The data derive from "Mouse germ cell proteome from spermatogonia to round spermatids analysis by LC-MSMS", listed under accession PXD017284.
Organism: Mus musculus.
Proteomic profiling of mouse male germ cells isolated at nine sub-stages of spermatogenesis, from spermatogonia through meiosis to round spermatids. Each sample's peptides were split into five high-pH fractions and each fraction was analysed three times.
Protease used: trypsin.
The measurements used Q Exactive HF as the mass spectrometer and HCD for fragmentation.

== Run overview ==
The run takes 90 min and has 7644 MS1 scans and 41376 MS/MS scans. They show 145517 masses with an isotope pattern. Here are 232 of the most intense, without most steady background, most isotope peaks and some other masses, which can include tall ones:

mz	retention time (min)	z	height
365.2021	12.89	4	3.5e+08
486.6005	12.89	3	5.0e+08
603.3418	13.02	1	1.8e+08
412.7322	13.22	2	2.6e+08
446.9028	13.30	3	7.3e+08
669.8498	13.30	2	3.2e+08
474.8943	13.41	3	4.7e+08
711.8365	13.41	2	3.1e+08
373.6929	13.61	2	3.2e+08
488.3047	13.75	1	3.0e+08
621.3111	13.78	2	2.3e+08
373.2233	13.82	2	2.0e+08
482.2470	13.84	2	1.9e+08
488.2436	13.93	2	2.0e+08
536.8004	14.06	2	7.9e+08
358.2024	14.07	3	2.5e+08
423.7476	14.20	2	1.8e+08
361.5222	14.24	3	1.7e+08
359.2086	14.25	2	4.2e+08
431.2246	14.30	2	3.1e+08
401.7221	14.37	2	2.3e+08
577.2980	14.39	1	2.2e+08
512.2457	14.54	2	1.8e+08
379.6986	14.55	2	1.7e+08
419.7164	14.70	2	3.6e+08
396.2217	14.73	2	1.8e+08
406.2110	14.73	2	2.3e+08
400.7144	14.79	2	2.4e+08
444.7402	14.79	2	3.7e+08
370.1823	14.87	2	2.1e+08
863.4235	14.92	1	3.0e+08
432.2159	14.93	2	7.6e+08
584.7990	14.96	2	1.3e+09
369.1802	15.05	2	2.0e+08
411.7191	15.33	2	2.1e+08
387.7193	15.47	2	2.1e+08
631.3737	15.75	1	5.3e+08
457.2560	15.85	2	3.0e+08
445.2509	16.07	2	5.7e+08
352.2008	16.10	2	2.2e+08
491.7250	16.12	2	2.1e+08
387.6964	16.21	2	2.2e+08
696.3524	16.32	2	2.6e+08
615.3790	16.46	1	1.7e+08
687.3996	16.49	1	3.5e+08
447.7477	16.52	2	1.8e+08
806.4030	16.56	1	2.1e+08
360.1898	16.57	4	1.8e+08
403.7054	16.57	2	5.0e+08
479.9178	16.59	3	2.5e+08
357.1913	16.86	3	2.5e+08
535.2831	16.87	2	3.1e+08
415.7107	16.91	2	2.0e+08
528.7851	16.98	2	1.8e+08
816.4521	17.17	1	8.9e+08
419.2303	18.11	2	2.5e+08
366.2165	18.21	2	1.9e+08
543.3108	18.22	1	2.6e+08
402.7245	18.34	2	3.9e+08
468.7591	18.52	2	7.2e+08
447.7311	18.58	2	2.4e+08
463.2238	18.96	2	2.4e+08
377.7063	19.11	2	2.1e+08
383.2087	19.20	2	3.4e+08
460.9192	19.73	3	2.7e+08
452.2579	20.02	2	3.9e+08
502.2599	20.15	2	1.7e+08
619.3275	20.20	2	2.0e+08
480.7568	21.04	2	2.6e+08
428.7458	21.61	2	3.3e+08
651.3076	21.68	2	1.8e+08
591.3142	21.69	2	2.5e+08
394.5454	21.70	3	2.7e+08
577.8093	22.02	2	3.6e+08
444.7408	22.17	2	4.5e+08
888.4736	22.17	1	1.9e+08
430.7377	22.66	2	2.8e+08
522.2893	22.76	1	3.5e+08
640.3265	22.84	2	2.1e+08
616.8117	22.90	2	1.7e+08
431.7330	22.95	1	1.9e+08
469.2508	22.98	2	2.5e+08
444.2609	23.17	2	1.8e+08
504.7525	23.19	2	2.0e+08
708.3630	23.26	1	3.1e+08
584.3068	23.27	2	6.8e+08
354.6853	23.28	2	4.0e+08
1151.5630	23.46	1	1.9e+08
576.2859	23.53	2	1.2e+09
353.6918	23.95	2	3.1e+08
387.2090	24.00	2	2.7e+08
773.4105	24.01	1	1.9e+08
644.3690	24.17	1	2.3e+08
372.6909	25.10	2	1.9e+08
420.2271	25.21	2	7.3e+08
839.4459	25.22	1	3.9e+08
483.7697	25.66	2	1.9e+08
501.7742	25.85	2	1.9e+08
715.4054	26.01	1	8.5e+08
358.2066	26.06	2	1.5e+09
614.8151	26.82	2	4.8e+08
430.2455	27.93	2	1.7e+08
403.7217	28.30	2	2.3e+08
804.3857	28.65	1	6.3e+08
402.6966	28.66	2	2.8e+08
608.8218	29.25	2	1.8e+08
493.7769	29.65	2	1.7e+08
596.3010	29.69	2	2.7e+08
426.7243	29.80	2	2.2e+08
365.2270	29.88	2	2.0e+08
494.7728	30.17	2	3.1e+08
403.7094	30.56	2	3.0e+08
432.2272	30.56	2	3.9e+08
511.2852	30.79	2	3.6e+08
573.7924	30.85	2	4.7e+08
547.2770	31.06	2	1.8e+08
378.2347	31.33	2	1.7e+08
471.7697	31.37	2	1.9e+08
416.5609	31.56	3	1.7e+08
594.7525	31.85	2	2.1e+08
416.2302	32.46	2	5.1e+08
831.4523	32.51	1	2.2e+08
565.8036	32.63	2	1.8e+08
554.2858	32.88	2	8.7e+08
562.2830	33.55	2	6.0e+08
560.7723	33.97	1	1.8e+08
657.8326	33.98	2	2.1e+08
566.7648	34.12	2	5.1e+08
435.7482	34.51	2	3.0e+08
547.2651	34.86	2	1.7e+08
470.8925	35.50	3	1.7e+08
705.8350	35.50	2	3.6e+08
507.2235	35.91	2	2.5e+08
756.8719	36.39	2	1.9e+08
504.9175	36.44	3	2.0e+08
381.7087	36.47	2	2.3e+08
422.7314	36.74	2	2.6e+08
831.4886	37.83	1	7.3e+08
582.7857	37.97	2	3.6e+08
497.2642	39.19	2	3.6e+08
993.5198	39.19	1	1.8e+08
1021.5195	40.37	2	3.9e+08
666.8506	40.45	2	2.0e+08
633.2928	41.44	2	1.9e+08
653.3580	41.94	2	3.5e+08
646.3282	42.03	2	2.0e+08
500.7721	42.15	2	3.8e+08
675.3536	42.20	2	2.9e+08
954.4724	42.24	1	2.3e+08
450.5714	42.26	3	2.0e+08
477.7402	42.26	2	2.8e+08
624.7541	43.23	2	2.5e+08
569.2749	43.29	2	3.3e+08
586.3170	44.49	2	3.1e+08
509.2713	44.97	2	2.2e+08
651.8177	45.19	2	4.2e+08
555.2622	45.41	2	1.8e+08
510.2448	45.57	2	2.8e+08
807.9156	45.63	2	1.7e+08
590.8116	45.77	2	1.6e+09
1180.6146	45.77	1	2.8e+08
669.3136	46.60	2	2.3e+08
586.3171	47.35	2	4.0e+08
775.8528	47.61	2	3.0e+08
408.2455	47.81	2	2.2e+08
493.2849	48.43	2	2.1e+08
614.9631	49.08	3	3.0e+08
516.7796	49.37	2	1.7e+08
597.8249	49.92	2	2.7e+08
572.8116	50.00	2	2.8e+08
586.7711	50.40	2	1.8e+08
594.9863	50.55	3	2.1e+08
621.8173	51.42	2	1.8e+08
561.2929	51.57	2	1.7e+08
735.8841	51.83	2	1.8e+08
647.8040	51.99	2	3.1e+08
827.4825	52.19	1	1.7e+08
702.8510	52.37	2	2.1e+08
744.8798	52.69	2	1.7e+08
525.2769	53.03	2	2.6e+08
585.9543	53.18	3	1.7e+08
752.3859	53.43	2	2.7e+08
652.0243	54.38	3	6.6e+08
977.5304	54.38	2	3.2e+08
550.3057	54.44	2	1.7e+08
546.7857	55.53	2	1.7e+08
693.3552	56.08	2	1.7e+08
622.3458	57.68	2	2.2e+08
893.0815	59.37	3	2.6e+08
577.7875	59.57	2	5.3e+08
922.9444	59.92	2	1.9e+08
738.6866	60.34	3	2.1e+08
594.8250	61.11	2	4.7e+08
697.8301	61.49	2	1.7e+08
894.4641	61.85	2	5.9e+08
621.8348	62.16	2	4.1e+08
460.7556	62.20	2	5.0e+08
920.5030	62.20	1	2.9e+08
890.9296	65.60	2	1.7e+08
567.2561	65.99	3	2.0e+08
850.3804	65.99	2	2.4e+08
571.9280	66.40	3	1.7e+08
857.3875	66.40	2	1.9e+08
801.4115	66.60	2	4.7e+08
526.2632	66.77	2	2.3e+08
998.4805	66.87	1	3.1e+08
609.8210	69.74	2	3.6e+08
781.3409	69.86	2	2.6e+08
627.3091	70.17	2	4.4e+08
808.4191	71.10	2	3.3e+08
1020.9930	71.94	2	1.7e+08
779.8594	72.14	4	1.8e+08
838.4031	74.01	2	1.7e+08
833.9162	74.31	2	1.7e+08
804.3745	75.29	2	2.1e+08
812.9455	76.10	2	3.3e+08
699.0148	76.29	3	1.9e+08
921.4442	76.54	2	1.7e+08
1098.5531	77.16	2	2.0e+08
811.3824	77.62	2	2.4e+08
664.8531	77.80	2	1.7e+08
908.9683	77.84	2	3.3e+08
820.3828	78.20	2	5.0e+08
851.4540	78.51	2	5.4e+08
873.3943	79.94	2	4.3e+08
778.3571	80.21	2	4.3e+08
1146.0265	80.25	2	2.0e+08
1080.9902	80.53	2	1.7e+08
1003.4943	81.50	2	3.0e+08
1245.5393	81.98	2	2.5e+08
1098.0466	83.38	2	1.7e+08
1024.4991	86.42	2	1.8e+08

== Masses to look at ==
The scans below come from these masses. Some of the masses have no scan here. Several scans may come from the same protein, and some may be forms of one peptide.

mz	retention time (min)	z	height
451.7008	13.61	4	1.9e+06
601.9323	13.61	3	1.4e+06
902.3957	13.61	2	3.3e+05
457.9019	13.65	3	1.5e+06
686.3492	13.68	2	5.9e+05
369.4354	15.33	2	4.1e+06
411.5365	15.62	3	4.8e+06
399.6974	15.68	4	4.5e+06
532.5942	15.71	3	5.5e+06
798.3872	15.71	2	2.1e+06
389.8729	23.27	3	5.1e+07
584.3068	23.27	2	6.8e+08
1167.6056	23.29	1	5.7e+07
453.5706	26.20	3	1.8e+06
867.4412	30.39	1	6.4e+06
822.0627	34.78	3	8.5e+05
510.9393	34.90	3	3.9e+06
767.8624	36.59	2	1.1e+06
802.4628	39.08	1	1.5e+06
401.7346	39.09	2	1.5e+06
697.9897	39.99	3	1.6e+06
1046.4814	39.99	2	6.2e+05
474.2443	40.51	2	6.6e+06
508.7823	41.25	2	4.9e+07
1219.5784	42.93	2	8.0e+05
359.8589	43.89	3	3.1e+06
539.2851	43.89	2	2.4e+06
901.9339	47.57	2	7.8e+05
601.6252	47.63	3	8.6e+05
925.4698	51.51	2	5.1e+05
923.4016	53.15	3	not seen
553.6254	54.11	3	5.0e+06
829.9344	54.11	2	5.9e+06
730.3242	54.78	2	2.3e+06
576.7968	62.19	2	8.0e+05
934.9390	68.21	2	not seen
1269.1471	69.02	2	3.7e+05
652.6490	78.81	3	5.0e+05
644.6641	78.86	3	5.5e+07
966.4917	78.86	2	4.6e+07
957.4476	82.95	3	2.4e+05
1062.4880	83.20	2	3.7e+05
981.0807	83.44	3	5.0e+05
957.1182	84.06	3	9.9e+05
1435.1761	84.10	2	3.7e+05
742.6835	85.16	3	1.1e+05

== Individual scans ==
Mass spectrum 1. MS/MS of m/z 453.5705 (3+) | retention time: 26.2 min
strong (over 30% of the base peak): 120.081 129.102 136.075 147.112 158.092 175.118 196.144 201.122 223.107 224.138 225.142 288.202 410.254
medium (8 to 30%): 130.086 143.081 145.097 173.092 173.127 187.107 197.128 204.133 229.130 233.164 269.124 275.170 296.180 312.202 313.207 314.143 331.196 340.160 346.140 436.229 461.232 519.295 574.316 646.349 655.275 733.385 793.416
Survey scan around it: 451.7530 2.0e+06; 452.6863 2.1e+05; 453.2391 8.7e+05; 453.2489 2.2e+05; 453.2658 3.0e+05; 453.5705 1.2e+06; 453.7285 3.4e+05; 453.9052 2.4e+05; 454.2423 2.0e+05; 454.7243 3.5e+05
Peptide: QKYDHLLENAK
P(correct): 90%
Annotated peaks:
y1+: 147.112
y4+: 461.232
y5+: 574.316
y1-H2O+: 129.102
y1-NH3+: 130.086
y2-NH3+: 201.122
b2-H2O++: 120.081
b5-NH3+: 655.275
imm(Y): 136.075

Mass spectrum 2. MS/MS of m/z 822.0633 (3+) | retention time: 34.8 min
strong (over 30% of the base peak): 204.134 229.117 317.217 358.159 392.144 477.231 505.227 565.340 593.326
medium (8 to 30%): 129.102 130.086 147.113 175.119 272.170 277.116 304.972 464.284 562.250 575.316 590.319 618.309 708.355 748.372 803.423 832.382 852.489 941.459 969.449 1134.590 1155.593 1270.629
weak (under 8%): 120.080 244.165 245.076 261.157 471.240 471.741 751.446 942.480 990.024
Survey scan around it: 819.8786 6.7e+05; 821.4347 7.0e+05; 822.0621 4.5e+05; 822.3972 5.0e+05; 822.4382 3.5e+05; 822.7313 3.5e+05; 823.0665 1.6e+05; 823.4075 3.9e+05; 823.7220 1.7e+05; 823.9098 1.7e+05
Peptide: unassigned

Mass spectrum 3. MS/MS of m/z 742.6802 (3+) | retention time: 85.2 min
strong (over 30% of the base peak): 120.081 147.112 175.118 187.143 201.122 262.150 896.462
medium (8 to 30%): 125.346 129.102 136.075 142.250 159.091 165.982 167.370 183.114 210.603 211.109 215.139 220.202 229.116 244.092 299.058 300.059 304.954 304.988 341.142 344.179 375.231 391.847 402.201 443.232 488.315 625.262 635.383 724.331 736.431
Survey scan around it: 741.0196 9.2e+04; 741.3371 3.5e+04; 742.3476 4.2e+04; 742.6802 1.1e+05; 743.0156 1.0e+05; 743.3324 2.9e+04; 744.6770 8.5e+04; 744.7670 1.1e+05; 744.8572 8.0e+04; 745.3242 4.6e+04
Peptide: EVSDGENLEQDLC(cam)TFLISR at M+1
P(correct): 90%
Annotated peaks:
y1+: 175.118
y2+: 262.150
y3+: 375.231
y4+: 488.315
y5+: 635.383
y6+: 736.431
y7+: 896.462
b2+: 229.116
b2-H2O+: 211.109
a2+: 201.122
EN internal: 244.092
imm(F): 120.081

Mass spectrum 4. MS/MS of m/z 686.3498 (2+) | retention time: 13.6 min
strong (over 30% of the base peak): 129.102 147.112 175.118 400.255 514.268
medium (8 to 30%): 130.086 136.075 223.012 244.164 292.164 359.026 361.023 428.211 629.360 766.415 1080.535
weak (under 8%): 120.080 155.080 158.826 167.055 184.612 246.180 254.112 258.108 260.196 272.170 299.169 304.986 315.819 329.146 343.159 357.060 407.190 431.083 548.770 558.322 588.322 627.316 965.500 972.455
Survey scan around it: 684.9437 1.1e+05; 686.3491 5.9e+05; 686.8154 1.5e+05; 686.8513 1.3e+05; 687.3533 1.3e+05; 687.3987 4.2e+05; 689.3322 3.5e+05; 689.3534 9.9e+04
Peptide: YKDAQHASAPGVK
P(correct): 99%
Annotated peaks:
y1+: 147.112
y2+: 246.180
y4+: 400.255
y6+: 558.322
y7+: 629.360
y8+: 766.415
y10+: 965.500
y11+: 1080.535
b2+: 292.164
b3+: 407.190
b9+: 972.455
y1-H2O+: 129.102
y1-NH3+: 130.086
PG internal: 155.080
imm(Y): 136.075

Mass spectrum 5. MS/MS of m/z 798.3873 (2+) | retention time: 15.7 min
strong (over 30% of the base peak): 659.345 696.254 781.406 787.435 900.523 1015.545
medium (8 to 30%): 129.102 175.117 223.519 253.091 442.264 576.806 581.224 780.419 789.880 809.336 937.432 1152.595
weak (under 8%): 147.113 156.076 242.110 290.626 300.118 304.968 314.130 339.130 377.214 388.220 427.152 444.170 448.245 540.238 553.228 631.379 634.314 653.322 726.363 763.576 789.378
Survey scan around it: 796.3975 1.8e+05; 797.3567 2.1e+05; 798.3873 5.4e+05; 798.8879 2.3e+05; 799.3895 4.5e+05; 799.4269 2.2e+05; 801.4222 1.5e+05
Peptide: SGPSDHDLKPNATTR
P(correct): 99%
Annotated peaks:
y1+: 175.117
y3+: 377.214
y4+: 448.245
y6+: 659.345
y7+: 787.435
y8+: 900.523
y9+: 1015.545
y10+: 1152.595
y10++: 576.806
y11++: 634.314
y13++: 726.363
b3+: 242.110
b5+: 444.170
b6+: 581.224
b7+: 696.254
b8+: 809.336
b9+: 937.432
parent-H2O++: 789.378
parent-NH3++: 789.880
DH internal: 253.091
PSD internal: 300.118

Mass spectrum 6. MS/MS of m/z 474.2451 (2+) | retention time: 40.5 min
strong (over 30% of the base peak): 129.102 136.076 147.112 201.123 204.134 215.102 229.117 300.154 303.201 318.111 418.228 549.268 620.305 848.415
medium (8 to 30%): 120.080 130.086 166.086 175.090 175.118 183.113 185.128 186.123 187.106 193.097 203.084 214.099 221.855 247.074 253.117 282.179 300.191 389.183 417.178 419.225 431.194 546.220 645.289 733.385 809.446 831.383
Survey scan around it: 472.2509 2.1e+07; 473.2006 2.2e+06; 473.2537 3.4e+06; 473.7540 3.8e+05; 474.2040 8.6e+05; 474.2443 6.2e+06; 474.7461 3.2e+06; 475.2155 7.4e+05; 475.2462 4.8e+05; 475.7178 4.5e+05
Peptide: VN(deam)LAMDVGK
P(correct): 99%
Annotated peaks:
y1+: 147.112
y2+: 204.134
y3+: 303.201
y4+: 418.228
y5+: 549.268
y6+: 620.305
y7+: 733.385
y8+: 848.415
b2+: 215.102
b6+: 645.289
y1-H2O+: 129.102
y1-NH3+: 130.086
y2-H2O+: 186.123
y8-NH3+: 831.383
a2+: 187.106
a3+: 300.191
AM-CO internal: 175.090
LA internal: 185.128
N(deam)L-CO internal: 201.123
AM internal: 203.084
N(deam)L internal: 229.117
MD internal: 247.074
N(deam)LA internal: 300.154
AMD internal: 318.111
AMDV internal: 417.178
N(deam)LAM internal: 431.194

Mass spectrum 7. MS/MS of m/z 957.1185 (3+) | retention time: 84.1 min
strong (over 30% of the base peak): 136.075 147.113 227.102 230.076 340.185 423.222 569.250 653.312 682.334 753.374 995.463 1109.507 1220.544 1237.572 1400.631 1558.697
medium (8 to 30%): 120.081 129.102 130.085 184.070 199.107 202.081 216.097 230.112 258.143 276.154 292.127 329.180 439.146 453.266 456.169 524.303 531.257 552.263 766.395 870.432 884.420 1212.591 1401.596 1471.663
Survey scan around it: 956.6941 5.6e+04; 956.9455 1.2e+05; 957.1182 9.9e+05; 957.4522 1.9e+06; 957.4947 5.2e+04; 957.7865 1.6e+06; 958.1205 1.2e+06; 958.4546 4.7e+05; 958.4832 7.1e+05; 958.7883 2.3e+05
Peptide: NDPEILAMTNLVSAYQNNDITEFEK
P(correct): 99%
Annotated peaks:
y1+: 147.113
y2+: 276.154
y3+: 423.222
y4+: 552.263
y5+: 653.312
y6+: 766.395
y8+: 995.463
y9+: 1109.507
y10+: 1237.572
y11+: 1400.631
y12+: 1471.663
y13+: 1558.697
b2+: 230.076
b4+: 456.169
b5+: 569.250
b6+: 682.334
b7+: 753.374
b8+: 884.420
b11+: 1212.591
y1-H2O+: 129.102
y1-NH3+: 130.085
y2-H2O+: 258.143
y10-NH3+: 1220.544
b4-NH3+: 439.146
a2+: 202.081
PE-CO internal: 199.107
TN internal: 216.097
PE internal: 227.102
YQ internal: 292.127
TNL internal: 329.180
PEI internal: 340.185
PEIL internal: 453.266
PEILA internal: 524.303
imm(F): 120.081
imm(Y): 136.075

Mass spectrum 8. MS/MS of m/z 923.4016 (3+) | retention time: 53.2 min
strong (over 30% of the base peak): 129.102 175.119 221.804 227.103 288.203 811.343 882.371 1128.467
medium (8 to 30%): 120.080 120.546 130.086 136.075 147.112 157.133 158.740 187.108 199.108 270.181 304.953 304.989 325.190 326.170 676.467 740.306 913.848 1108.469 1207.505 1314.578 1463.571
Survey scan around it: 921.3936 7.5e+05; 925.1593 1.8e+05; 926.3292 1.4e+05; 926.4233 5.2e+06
Peptide: HAEQMDVAPEVSASSVDSSVSSC(cam)AGMK at M+2
P(correct): 90%
Annotated peaks:
y1+: 147.112
y7+: 740.306
y11+: 1128.467
y13+: 1314.578
b7+: 811.343
b8+: 882.371
b10+: 1108.469
y1-H2O+: 129.102
y1-NH3+: 130.086
b24-H2O++: 1207.505
PEV internal: 326.170

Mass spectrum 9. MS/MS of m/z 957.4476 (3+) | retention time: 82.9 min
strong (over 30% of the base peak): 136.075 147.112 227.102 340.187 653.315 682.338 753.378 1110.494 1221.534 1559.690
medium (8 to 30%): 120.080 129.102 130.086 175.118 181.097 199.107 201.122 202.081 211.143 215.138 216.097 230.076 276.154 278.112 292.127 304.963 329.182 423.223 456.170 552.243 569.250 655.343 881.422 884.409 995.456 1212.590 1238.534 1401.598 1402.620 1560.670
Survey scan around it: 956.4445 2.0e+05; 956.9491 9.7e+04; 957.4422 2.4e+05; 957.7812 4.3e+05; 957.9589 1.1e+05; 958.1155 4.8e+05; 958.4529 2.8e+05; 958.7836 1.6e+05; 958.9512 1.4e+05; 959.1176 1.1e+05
Relative to scan 7, this peptide measures about 0.99 Da heavier. The peaks in common include that scan's b7+, b8+, b11+, y1+, y2+, y3+, y5+ and y8+. Moved by the same mass: scan 7's y9+ to 1110.494, y10+ to 1238.534, y11+ to 1401.598, y13+ to 1559.690.
Peptide: NDPEILAMTNLVSAYQN(deam)NDITEFEK
P(correct): 85%
Also possible: NDPEILAMTNLVSAYQNN(deam)DITEFEK (15%)
These differ only in where the modification sits.
Annotated peaks (top candidate):
y1+: 147.112
y2+: 276.154
y3+: 423.223
y5+: 653.315
y7+: 881.422
y8+: 995.456
y9+: 1110.494
y10+: 1238.534
y11+: 1401.598
y13+: 1559.690
b2+: 230.076
b4+: 456.170
b5+: 569.250
b6+: 682.338
b7+: 753.378
b8+: 884.409
b11+: 1212.590
y1-H2O+: 129.102
y1-NH3+: 130.086
y10-NH3+: 1221.534
a2+: 202.081
PE-CO internal: 199.107
IT internal: 215.138
TN internal: 216.097
PE internal: 227.102
YQ internal: 292.127
TNL internal: 329.182
PEI internal: 340.187
PEILAM internal: 655.343
imm(F): 120.080
imm(Y): 136.075

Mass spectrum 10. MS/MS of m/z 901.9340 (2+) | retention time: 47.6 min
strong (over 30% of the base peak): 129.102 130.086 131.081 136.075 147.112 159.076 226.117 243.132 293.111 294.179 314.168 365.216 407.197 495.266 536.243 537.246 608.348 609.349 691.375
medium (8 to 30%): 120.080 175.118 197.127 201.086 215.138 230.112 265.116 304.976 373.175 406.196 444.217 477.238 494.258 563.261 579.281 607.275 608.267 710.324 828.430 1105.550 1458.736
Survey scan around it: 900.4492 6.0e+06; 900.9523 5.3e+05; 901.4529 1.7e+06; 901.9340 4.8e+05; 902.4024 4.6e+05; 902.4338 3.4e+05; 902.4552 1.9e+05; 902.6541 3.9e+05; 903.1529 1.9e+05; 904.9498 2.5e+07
Peptide: SAADPEGYLAHPVNAYK
P(correct): 90%
Annotated peaks:
y1+: 147.112
y6+: 691.375
y7+: 828.430
y13+: 1458.736
b2+: 159.076
b3+: 230.112
y1-H2O+: 129.102
y1-NH3+: 130.086
a2+: 131.081
imm(Y): 136.075

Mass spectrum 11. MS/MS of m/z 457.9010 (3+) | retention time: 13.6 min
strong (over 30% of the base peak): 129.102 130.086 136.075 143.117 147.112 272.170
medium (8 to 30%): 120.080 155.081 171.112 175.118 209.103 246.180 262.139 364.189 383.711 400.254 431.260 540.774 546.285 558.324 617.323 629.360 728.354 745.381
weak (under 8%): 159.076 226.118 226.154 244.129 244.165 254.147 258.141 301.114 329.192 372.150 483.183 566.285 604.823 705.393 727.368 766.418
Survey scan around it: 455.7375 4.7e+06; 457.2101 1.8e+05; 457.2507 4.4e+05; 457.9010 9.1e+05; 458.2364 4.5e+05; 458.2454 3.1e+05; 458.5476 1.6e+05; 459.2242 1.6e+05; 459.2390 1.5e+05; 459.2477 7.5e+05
The same neutral mass as scan 4, in a different charge state and at about the same time. Shared peaks include scan 4's y1+, y2+, y4+, y6+, y7+ and y8+.
Peptide: YKDAQHASAPGVK
P(correct): 99%
Annotated peaks:
y1+: 147.112
y2+: 246.180
y4+: 400.254
y6+: 558.324
y7+: 629.360
y8+: 766.418
y8++: 383.711
y11++: 540.774
y12++: 604.823
y1-H2O+: 129.102
y1-NH3+: 130.086
APG internal: 226.118
PGV internal: 254.147
imm(Y): 136.075

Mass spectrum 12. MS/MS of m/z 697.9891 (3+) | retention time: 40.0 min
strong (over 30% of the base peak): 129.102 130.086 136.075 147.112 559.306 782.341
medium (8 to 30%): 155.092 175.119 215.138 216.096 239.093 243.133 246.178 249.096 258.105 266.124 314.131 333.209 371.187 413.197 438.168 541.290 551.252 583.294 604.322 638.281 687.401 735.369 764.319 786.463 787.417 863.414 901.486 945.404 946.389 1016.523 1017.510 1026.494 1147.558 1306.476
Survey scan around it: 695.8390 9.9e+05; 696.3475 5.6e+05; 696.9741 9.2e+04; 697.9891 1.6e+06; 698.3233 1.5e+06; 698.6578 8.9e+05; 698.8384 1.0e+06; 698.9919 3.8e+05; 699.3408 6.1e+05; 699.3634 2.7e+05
Peptide: HQGDLSSGYMDDVKPESVK
P(correct): 99%
Annotated peaks:
y1+: 147.112
y2+: 246.178
y3+: 333.209
y5+: 559.306
y6+: 687.401
y7+: 786.463
y8+: 901.486
y9+: 1016.523
y10+: 1147.558
b2+: 266.124
b4+: 438.168
b5+: 551.252
b6+: 638.281
b8+: 782.341
b9+: 945.404
b12+: 1306.476
y1-H2O+: 129.102
y1-NH3+: 130.086
y5-H2O+: 541.290
b2-NH3+: 249.096
b8-H2O+: 764.319
PES internal: 314.131
PESV internal: 413.197
imm(Y): 136.075

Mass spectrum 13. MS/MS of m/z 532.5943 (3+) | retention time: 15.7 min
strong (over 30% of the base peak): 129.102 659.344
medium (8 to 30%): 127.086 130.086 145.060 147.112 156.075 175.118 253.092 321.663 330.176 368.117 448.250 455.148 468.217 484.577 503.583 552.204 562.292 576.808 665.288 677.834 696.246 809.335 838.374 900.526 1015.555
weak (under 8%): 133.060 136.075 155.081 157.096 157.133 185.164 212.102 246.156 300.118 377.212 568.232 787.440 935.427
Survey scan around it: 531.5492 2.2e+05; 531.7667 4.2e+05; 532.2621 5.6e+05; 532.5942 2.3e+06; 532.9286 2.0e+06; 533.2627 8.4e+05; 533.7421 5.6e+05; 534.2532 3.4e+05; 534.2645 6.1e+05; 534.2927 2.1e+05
Same neutral mass as scan 5, at another charge and at about the same time. Shared peaks include that scan's y1+, y3+, y4+, y6+, y7+, y8+, y9+ and y10++.
Peptide: SGPSDHDLKPNATTR
P(correct): 99%
Annotated peaks:
y1+: 175.118
y3+: 377.212
y4+: 448.250
y5+: 562.292
y6+: 659.344
y6++: 330.176
y7+: 787.440
y8+: 900.526
y9+: 1015.555
y10++: 576.808
y12++: 677.834
y13+++: 484.577
y14+++: 503.583
b2+: 145.060
b8+: 809.335
y6-NH3++: 321.663
GP-CO internal: 127.086
GP internal: 155.081
PN internal: 212.102
DH internal: 253.092
PSD internal: 300.118
DHD internal: 368.117
SDHD internal: 455.148
PSDHD internal: 552.204
PSDHDL internal: 665.288

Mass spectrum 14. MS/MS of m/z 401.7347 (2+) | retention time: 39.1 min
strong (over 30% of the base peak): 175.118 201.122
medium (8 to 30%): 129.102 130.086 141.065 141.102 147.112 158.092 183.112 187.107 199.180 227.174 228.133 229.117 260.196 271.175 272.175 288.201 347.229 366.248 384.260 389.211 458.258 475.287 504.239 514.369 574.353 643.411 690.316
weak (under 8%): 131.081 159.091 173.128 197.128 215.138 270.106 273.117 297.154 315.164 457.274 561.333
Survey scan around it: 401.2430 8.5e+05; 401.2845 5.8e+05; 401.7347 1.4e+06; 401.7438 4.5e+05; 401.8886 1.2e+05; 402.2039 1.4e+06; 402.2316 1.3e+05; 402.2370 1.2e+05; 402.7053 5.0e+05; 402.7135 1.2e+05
Peptide: DLVQSLK
P(correct): 99%
Annotated peaks:
y1+: 147.112
y2+: 260.196
y3+: 347.229
y4+: 475.287
y5+: 574.353
b2+: 229.117
y1-H2O+: 129.102
y1-NH3+: 130.086
y4-H2O+: 457.274
y4-NH3+: 458.258
a2+: 201.122
VQS-H2O internal: 297.154
VQS internal: 315.164

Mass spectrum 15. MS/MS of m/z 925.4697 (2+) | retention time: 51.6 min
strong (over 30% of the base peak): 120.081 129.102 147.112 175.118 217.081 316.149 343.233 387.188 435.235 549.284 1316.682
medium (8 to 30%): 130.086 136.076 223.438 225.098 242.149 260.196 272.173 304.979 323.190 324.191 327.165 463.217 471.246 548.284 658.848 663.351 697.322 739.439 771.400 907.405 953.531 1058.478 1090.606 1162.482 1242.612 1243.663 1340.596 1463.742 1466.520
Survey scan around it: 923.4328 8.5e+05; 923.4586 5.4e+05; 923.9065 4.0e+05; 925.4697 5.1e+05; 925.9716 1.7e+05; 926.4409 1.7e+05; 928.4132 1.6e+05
Peptide: SEVAFPEHVDTQHLIK
P(correct): 99%
Annotated peaks:
y1+: 147.112
y2+: 260.196
y6+: 739.439
y8+: 953.531
y9+: 1090.606
y11+: 1316.682
y11++: 658.848
y12+: 1463.742
b2+: 217.081
b3+: 316.149
b4+: 387.188
b12+: 1340.596
y1-H2O+: 129.102
y1-NH3+: 130.086
imm(F): 120.081

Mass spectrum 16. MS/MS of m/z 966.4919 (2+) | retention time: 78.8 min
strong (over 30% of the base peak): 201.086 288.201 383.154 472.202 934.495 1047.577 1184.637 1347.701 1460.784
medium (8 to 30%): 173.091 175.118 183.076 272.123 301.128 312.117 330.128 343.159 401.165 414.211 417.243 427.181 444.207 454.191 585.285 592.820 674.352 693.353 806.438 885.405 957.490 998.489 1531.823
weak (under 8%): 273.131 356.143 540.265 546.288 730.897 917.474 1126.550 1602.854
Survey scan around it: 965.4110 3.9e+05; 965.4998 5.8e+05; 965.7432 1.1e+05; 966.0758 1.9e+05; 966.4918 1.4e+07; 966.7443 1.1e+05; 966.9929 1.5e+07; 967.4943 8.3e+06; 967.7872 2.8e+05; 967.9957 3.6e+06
Peptide: EAEAAIYHLQLFEELR
P(correct): 99%
Annotated peaks:
y1+: 175.118
y2+: 288.201
y3+: 417.243
y4+: 546.288
y5+: 693.353
y6+: 806.438
y7+: 934.495
y8+: 1047.577
y9+: 1184.637
y9++: 592.820
y10+: 1347.701
y10++: 674.352
y11+: 1460.784
y11++: 730.897
y12+: 1531.823
y13+: 1602.854
b2+: 201.086
b3+: 330.128
b4+: 401.165
b5+: 472.202
b6+: 585.285
b8+: 885.405
b9+: 998.489
b10+: 1126.550
y7-NH3+: 917.474
b2-H2O+: 183.076
b3-H2O+: 312.117
b4-H2O+: 383.154
b5-H2O+: 454.191
a2+: 173.091
a5+: 444.207
parent-H2O++: 957.490
AEA internal: 272.123
YH-CO internal: 273.131
YH internal: 301.128
AEAA internal: 343.159
IYH internal: 414.211

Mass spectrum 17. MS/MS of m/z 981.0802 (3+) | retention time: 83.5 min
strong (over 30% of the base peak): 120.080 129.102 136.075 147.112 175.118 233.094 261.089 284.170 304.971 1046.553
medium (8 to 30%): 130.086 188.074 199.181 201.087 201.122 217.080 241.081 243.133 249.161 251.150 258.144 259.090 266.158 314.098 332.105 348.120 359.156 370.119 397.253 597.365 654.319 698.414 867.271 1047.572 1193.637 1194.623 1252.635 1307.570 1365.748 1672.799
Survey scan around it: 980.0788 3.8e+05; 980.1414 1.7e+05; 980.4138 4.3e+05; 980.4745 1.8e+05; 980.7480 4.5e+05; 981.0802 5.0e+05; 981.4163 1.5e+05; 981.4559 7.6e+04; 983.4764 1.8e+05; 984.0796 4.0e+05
Peptide: MESC(cam)TEEAAEEESDFFNSFTTVLHK at M+3
P(correct): 90%
Annotated peaks:
y1+: 147.112
y2+: 284.170
y3+: 397.253
y5+: 597.365
y6+: 698.414
y9+: 1046.553
y10+: 1193.637
b2+: 261.089
b3+: 348.120
b7+: 867.271
y1-H2O+: 129.102
y1-NH3+: 130.086
y2-H2O+: 266.158
a2+: 233.094
EA internal: 201.087
TV internal: 201.122
ES internal: 217.080
EE-H2O internal: 241.081
LH internal: 251.150
EE internal: 259.090
ESD-H2O internal: 314.098
ESD internal: 332.105
imm(F): 120.080

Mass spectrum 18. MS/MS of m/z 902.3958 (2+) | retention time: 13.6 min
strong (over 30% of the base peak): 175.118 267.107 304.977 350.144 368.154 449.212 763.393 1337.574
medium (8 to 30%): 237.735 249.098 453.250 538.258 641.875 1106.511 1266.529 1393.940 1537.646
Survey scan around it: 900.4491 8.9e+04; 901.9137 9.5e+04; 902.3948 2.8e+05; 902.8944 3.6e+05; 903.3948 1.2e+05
Peptide: (ac)-SHTVAC(cam)GGGGDHSHQVR
P(correct): 90%
Annotated peaks:
y1+: 175.118
y6+: 763.393
y11+: 1106.511
y12+: 1266.529
y13+: 1337.574
b2+: 267.107
b3+: 368.154
b5+: 538.258
b2-H2O+: 249.098
b3-H2O+: 350.144
b4-H2O+: 449.212

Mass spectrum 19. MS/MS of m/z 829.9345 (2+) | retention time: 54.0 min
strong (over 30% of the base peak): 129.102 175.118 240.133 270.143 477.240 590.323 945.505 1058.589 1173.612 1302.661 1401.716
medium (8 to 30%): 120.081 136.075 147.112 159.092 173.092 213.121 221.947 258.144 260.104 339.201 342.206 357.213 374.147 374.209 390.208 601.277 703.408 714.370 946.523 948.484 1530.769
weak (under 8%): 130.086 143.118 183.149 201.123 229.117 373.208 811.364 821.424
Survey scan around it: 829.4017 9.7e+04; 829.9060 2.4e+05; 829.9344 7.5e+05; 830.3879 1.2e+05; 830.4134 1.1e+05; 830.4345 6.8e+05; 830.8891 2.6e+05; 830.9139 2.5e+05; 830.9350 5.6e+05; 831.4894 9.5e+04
Peptide: KEVEDLNQLLSSQR
P(correct): 99%
Annotated peaks:
y1+: 175.118
y3+: 390.208
y4+: 477.240
y5+: 590.323
y6+: 703.408
y8+: 945.505
y9+: 1058.589
y10+: 1173.612
y11+: 1302.661
y12+: 1401.716
y13+: 1530.769
b2+: 258.144
b3+: 357.213
b5+: 601.277
b6+: 714.370
b2-H2O+: 240.133
b3-H2O+: 339.201
parent-NH3++: 821.424
LS internal: 201.123
EV internal: 229.117

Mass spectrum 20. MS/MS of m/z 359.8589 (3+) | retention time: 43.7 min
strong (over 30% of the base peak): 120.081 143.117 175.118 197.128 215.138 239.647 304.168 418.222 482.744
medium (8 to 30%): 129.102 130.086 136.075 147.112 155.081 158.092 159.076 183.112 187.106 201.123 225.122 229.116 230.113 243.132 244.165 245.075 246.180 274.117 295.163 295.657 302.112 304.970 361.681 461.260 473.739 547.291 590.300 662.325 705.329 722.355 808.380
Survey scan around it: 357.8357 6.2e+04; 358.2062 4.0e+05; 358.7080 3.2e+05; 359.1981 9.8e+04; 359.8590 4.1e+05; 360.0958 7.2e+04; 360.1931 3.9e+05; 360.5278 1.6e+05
Peptide: LELDEFRR
P(correct): 99%
Annotated peaks:
y1+: 175.118
y3++: 239.647
y4++: 304.168
y5+: 722.355
y5++: 361.681
y6++: 418.222
y7++: 482.744
b2+: 243.132
y1-NH3+: 158.092
y3-NH3+: 461.260
y4-NH3+: 590.300
y4-H2O++: 295.163
y4-NH3++: 295.657
y5-NH3+: 705.329
y7-H2O++: 473.739
b2-H2O+: 225.122
a2+: 215.138
LD-CO internal: 201.123
LD internal: 229.116
DE internal: 245.075
imm(F): 120.081

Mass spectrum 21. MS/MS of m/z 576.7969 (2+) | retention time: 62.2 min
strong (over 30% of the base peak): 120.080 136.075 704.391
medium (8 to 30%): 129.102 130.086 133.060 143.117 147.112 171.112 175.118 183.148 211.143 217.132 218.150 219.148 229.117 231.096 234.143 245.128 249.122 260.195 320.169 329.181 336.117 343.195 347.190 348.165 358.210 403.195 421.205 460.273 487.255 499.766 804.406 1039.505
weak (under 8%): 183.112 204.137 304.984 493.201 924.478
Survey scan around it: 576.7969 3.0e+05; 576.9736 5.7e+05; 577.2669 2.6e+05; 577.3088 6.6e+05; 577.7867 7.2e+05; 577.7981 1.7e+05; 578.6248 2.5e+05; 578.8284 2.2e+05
Peptide: LN(deam)GYPFLEAK
P(correct): 99%
Annotated peaks:
y1+: 147.112
y2+: 218.150
y3+: 347.190
y4+: 460.273
y6+: 704.391
y8+: 924.478
y9+: 1039.505
b2+: 229.117
y1-H2O+: 129.102
y1-NH3+: 130.086
y3-H2O+: 329.181
PF-CO internal: 217.132
PF internal: 245.128
N(deam)GY internal: 336.117
PFL internal: 358.210
PFLE internal: 487.255
imm(F): 120.080
imm(Y): 136.075

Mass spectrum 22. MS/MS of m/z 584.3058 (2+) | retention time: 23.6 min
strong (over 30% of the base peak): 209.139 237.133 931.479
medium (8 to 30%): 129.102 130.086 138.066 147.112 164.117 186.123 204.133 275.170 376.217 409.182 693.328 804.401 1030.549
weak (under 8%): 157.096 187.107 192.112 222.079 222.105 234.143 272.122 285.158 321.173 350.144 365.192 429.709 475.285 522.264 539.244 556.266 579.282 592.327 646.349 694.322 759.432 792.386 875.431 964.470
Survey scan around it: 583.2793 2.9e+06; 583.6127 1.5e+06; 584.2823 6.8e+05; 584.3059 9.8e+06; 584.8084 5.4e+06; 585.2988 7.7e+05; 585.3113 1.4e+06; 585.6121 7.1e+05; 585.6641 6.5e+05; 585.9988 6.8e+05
Peptide: HVGDLGNVTAGK
P(correct): 99%
Annotated peaks:
y1+: 147.112
y2+: 204.133
y3+: 275.170
y4+: 376.217
y5+: 475.285
y7+: 646.349
y8+: 759.432
y10+: 931.479
y11+: 1030.549
b2+: 237.133
b4+: 409.182
b5+: 522.264
b6+: 579.282
b7+: 693.328
y1-H2O+: 129.102
y1-NH3+: 130.086
y2-H2O+: 186.123
y2-NH3+: 187.107
b9-H2O+: 875.431
a2+: 209.139
VG internal: 157.096
VGD internal: 272.122

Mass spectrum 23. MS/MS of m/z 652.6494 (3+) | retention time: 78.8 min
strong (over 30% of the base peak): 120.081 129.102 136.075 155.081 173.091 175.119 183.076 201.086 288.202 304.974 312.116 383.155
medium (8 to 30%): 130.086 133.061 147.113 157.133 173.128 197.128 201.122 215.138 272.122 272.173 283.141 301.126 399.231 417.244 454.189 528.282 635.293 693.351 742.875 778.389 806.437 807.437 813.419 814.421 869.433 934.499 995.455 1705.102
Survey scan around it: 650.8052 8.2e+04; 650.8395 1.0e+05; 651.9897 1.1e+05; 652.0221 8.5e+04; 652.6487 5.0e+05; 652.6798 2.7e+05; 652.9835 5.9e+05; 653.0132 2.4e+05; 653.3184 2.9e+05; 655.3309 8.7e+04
Peptide: unassigned

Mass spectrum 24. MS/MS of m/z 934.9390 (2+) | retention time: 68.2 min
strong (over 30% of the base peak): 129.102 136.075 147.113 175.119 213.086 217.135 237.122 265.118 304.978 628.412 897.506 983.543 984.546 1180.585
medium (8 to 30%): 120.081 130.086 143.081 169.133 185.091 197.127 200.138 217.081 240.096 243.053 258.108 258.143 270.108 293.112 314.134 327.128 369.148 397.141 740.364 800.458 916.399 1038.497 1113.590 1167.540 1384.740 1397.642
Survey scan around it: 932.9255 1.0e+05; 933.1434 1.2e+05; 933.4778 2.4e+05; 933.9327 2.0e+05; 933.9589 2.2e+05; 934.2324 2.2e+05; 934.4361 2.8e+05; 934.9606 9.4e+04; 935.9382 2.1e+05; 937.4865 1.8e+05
Peptide: no confident match

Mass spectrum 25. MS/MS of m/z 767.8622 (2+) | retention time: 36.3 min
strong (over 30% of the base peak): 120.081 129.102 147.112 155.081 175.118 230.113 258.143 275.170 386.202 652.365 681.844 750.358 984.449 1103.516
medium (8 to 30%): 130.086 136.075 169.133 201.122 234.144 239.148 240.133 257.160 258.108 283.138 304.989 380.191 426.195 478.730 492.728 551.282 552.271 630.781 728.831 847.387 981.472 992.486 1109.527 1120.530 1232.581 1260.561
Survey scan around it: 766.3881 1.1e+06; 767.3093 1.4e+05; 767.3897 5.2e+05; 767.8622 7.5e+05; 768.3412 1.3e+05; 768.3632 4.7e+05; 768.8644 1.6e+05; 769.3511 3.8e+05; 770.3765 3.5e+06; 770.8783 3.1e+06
Peptide: unassigned

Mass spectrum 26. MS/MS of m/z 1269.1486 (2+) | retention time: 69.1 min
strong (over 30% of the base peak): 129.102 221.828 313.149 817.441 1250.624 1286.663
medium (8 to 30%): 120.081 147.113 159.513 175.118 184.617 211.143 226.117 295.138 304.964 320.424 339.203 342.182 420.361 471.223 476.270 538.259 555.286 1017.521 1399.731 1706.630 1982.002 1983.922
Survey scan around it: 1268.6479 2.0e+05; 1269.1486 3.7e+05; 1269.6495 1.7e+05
Peptide: NKPSQPLQEDLPTAAEPLMEVTK at M+1
P(correct): 90%
Annotated peaks:
y1+: 147.113
y4+: 476.270
y7+: 817.441
y9+: 1017.521
y12+: 1286.663
y13+: 1399.731
y18+: 1982.002
b5+: 555.286
b11+: 1250.624
y1-H2O+: 129.102
b2-NH3+: 226.117
b5-NH3+: 538.259
PL internal: 211.143
PSQ-H2O internal: 295.138
PSQ internal: 313.149
QPL internal: 339.203
PLM internal: 342.182
EPLM internal: 471.223

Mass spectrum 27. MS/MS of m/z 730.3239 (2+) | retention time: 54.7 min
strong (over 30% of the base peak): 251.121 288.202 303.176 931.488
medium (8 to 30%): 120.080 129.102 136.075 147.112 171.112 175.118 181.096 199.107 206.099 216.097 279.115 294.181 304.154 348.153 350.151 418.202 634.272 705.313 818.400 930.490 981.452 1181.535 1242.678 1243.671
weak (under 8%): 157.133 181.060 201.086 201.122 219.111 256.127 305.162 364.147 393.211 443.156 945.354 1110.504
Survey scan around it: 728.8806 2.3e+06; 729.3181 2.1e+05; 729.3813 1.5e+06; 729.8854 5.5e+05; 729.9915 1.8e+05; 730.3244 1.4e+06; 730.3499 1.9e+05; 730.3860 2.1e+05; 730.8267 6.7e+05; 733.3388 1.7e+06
Peptide: MFAEYLASEN(deam)QR
P(correct): 99%
Annotated peaks:
y1+: 175.118
y2+: 303.176
y3+: 418.202
y5+: 634.272
y6+: 705.313
y7+: 818.400
y8+: 981.452
y9+: 1110.504
y10+: 1181.535
b2+: 279.115
b3+: 350.151
a2+: 251.121
AE internal: 201.086
FA internal: 219.111
FAE internal: 348.153
AEY internal: 364.147
imm(F): 120.080
imm(Y): 136.075

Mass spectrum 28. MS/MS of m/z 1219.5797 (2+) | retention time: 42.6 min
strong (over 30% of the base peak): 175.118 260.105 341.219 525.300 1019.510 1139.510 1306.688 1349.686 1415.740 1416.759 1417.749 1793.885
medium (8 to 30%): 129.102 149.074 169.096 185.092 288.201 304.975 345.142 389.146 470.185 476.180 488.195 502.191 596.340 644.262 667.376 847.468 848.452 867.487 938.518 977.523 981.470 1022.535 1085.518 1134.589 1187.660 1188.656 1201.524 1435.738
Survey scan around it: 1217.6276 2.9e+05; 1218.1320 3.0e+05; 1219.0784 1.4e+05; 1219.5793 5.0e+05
Peptide: MQESPAPSSSEPAEAATVAAPSPPK at M+1
P(correct): 99%
Annotated peaks:
y3+: 341.219
y5+: 525.300
y6+: 596.340
y7+: 667.376
y9+: 867.487
y10+: 938.518
y14+: 1306.688
y15+: 1435.738
y19+: 1793.885
b2+: 260.105
b3+: 389.146
b4+: 476.180
b6+: 644.262
y1-H2O+: 129.102
y15-H2O+: 1417.749
PA internal: 169.096
SP internal: 185.092
QES internal: 345.142
PSSSE internal: 488.195

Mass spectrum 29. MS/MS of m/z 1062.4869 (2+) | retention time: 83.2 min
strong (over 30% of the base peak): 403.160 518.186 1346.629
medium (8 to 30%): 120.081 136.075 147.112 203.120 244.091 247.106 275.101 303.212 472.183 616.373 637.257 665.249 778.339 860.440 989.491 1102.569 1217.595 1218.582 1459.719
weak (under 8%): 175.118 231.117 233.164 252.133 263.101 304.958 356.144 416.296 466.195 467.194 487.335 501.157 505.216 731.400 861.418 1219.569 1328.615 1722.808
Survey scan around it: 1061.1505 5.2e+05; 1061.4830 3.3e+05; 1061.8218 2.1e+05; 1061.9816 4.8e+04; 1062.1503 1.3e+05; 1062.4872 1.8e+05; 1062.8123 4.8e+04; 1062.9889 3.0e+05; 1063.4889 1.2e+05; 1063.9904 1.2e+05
Peptide: (pyro)-QYQDFLEDLEEDEAIRK
P(correct): 99%
Annotated peaks:
y1+: 147.112
y2+: 303.212
y3+: 416.296
y4+: 487.335
y5+: 616.373
y6+: 731.400
y7+: 860.440
y8+: 989.491
y9+: 1102.569
y10+: 1217.595
y11+: 1346.629
y12+: 1459.719
y14++: 861.418
b2+: 275.101
b3+: 403.160
b4+: 518.186
b5+: 665.249
b6+: 778.339
y11-H2O+: 1328.615
b4-NH3+: 501.157
a2+: 247.106
a5+: 637.257
QD internal: 244.091
DF internal: 263.101
imm(F): 120.081
imm(Y): 136.075

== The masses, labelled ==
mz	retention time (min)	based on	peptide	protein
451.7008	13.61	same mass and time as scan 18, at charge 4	(ac)-SHTVAC(cam)GGGGDHSHQVR	Prkci
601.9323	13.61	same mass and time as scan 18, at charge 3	(ac)-SHTVAC(cam)GGGGDHSHQVR	Prkci
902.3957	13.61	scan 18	(ac)-SHTVAC(cam)GGGGDHSHQVR	Prkci
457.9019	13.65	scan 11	YKDAQHASAPGVK	Rbm28
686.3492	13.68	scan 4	YKDAQHASAPGVK	Rbm28
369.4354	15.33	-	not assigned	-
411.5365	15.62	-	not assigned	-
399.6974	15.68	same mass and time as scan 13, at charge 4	SGPSDHDLKPNATTR	Pik3c3
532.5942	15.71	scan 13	SGPSDHDLKPNATTR	Pik3c3
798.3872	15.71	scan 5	SGPSDHDLKPNATTR	Pik3c3
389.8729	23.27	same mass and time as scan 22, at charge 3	HVGDLGNVTAGK	Sod1
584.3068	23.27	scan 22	HVGDLGNVTAGK	Sod1
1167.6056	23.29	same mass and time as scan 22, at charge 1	HVGDLGNVTAGK	Sod1
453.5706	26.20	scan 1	QKYDHLLENAK	Cep55
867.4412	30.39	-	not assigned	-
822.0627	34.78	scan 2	not assigned	-
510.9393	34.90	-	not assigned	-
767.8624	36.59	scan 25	not assigned	-
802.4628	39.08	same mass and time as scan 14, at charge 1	DLVQSLK	P4ha2 (or a close relative)
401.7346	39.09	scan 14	DLVQSLK	P4ha2 (or a close relative)
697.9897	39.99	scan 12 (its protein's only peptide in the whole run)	HQGDLSSGYMDDVKPESVK	Trafd1 (rests on one peptide)
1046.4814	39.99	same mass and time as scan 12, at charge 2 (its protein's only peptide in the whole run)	HQGDLSSGYMDDVKPESVK	Trafd1 (rests on one peptide)
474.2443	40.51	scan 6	VN(deam)LAMDVGK	Pkm
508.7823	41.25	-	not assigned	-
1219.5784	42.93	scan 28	MQESPAPSSSEPAEAATVAAPSPPK at M+1	Pom121
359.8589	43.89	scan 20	LELDEFRR	Cep55
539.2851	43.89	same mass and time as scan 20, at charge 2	LELDEFRR	Cep55
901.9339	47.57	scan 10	SAADPEGYLAHPVNAYK	P4ha2
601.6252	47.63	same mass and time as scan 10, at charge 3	SAADPEGYLAHPVNAYK	P4ha2
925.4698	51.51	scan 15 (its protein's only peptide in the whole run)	SEVAFPEHVDTQHLIK	Ttc8 (rests on one peptide)
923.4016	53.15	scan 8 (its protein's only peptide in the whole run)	HAEQMDVAPEVSASSVDSSVSSC(cam)AGMK at M+2	Phf3 (rests on one peptide)
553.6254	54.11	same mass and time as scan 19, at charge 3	KEVEDLNQLLSSQR	Cep55
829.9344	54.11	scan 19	KEVEDLNQLLSSQR	Cep55
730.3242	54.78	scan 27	MFAEYLASEN(deam)QR	Cope
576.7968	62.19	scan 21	LN(deam)GYPFLEAK	Clcn5
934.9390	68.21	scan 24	not assigned	-
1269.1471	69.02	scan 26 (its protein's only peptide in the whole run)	NKPSQPLQEDLPTAAEPLMEVTK at M+1	Phf3 (rests on one peptide)
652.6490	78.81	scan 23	not assigned	-
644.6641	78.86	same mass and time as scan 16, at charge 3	EAEAAIYHLQLFEELR	Pkm
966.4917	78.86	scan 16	EAEAAIYHLQLFEELR	Pkm
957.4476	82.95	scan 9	NDPEILAMTNLVSAYQN(deam)NDITEFEK (site uncertain)	Cops2
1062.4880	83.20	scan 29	(pyro)-QYQDFLEDLEEDEAIRK	Nmd3
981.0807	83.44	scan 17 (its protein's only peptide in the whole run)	MESC(cam)TEEAAEEESDFFNSFTTVLHK at M+3	Phf3 (rests on one peptide)
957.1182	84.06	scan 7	NDPEILAMTNLVSAYQNNDITEFEK	Cops2
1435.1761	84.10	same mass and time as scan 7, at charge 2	NDPEILAMTNLVSAYQNNDITEFEK	Cops2
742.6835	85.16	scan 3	EVSDGENLEQDLC(cam)TFLISR at M+1	Pik3c3

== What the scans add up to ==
- Scans 1, 19 and 20: 3 peptides of Centrosomal protein of 55 kDa (Cep55, Q8BT07). These scans cover residues 234-244, 259-266 and 273-286 of its 462 residues.
- Scans 3, 5 and 13: 2 peptides of Phosphatidylinositol 3-kinase catalytic subunit type 3 (Pik3c3, Q6PF93). These scans cover residues 279-293 and 464-482 of its 887 residues.
- Scans 6 and 16: 2 peptides of Pyruvate kinase PKM (Pkm, P52480). These scans cover residues 384-399 and 490-498 of its 531 residues.
- Scans 8, 17 and 26: 3 peptides of PHD finger protein 3 (Phf3, B2RQG2). These scans cover residues 202-228, 1362-1386 and 1389-1411 of its 2025 residues.
- Scans 10 and 14: 2 peptides of Prolyl 4-hydroxylase subunit alpha-2 (P4ha2, Q60716). These scans cover residues 41-47 and 74-90 of its 537 residues. 1 of the peptides could also come from a close relative.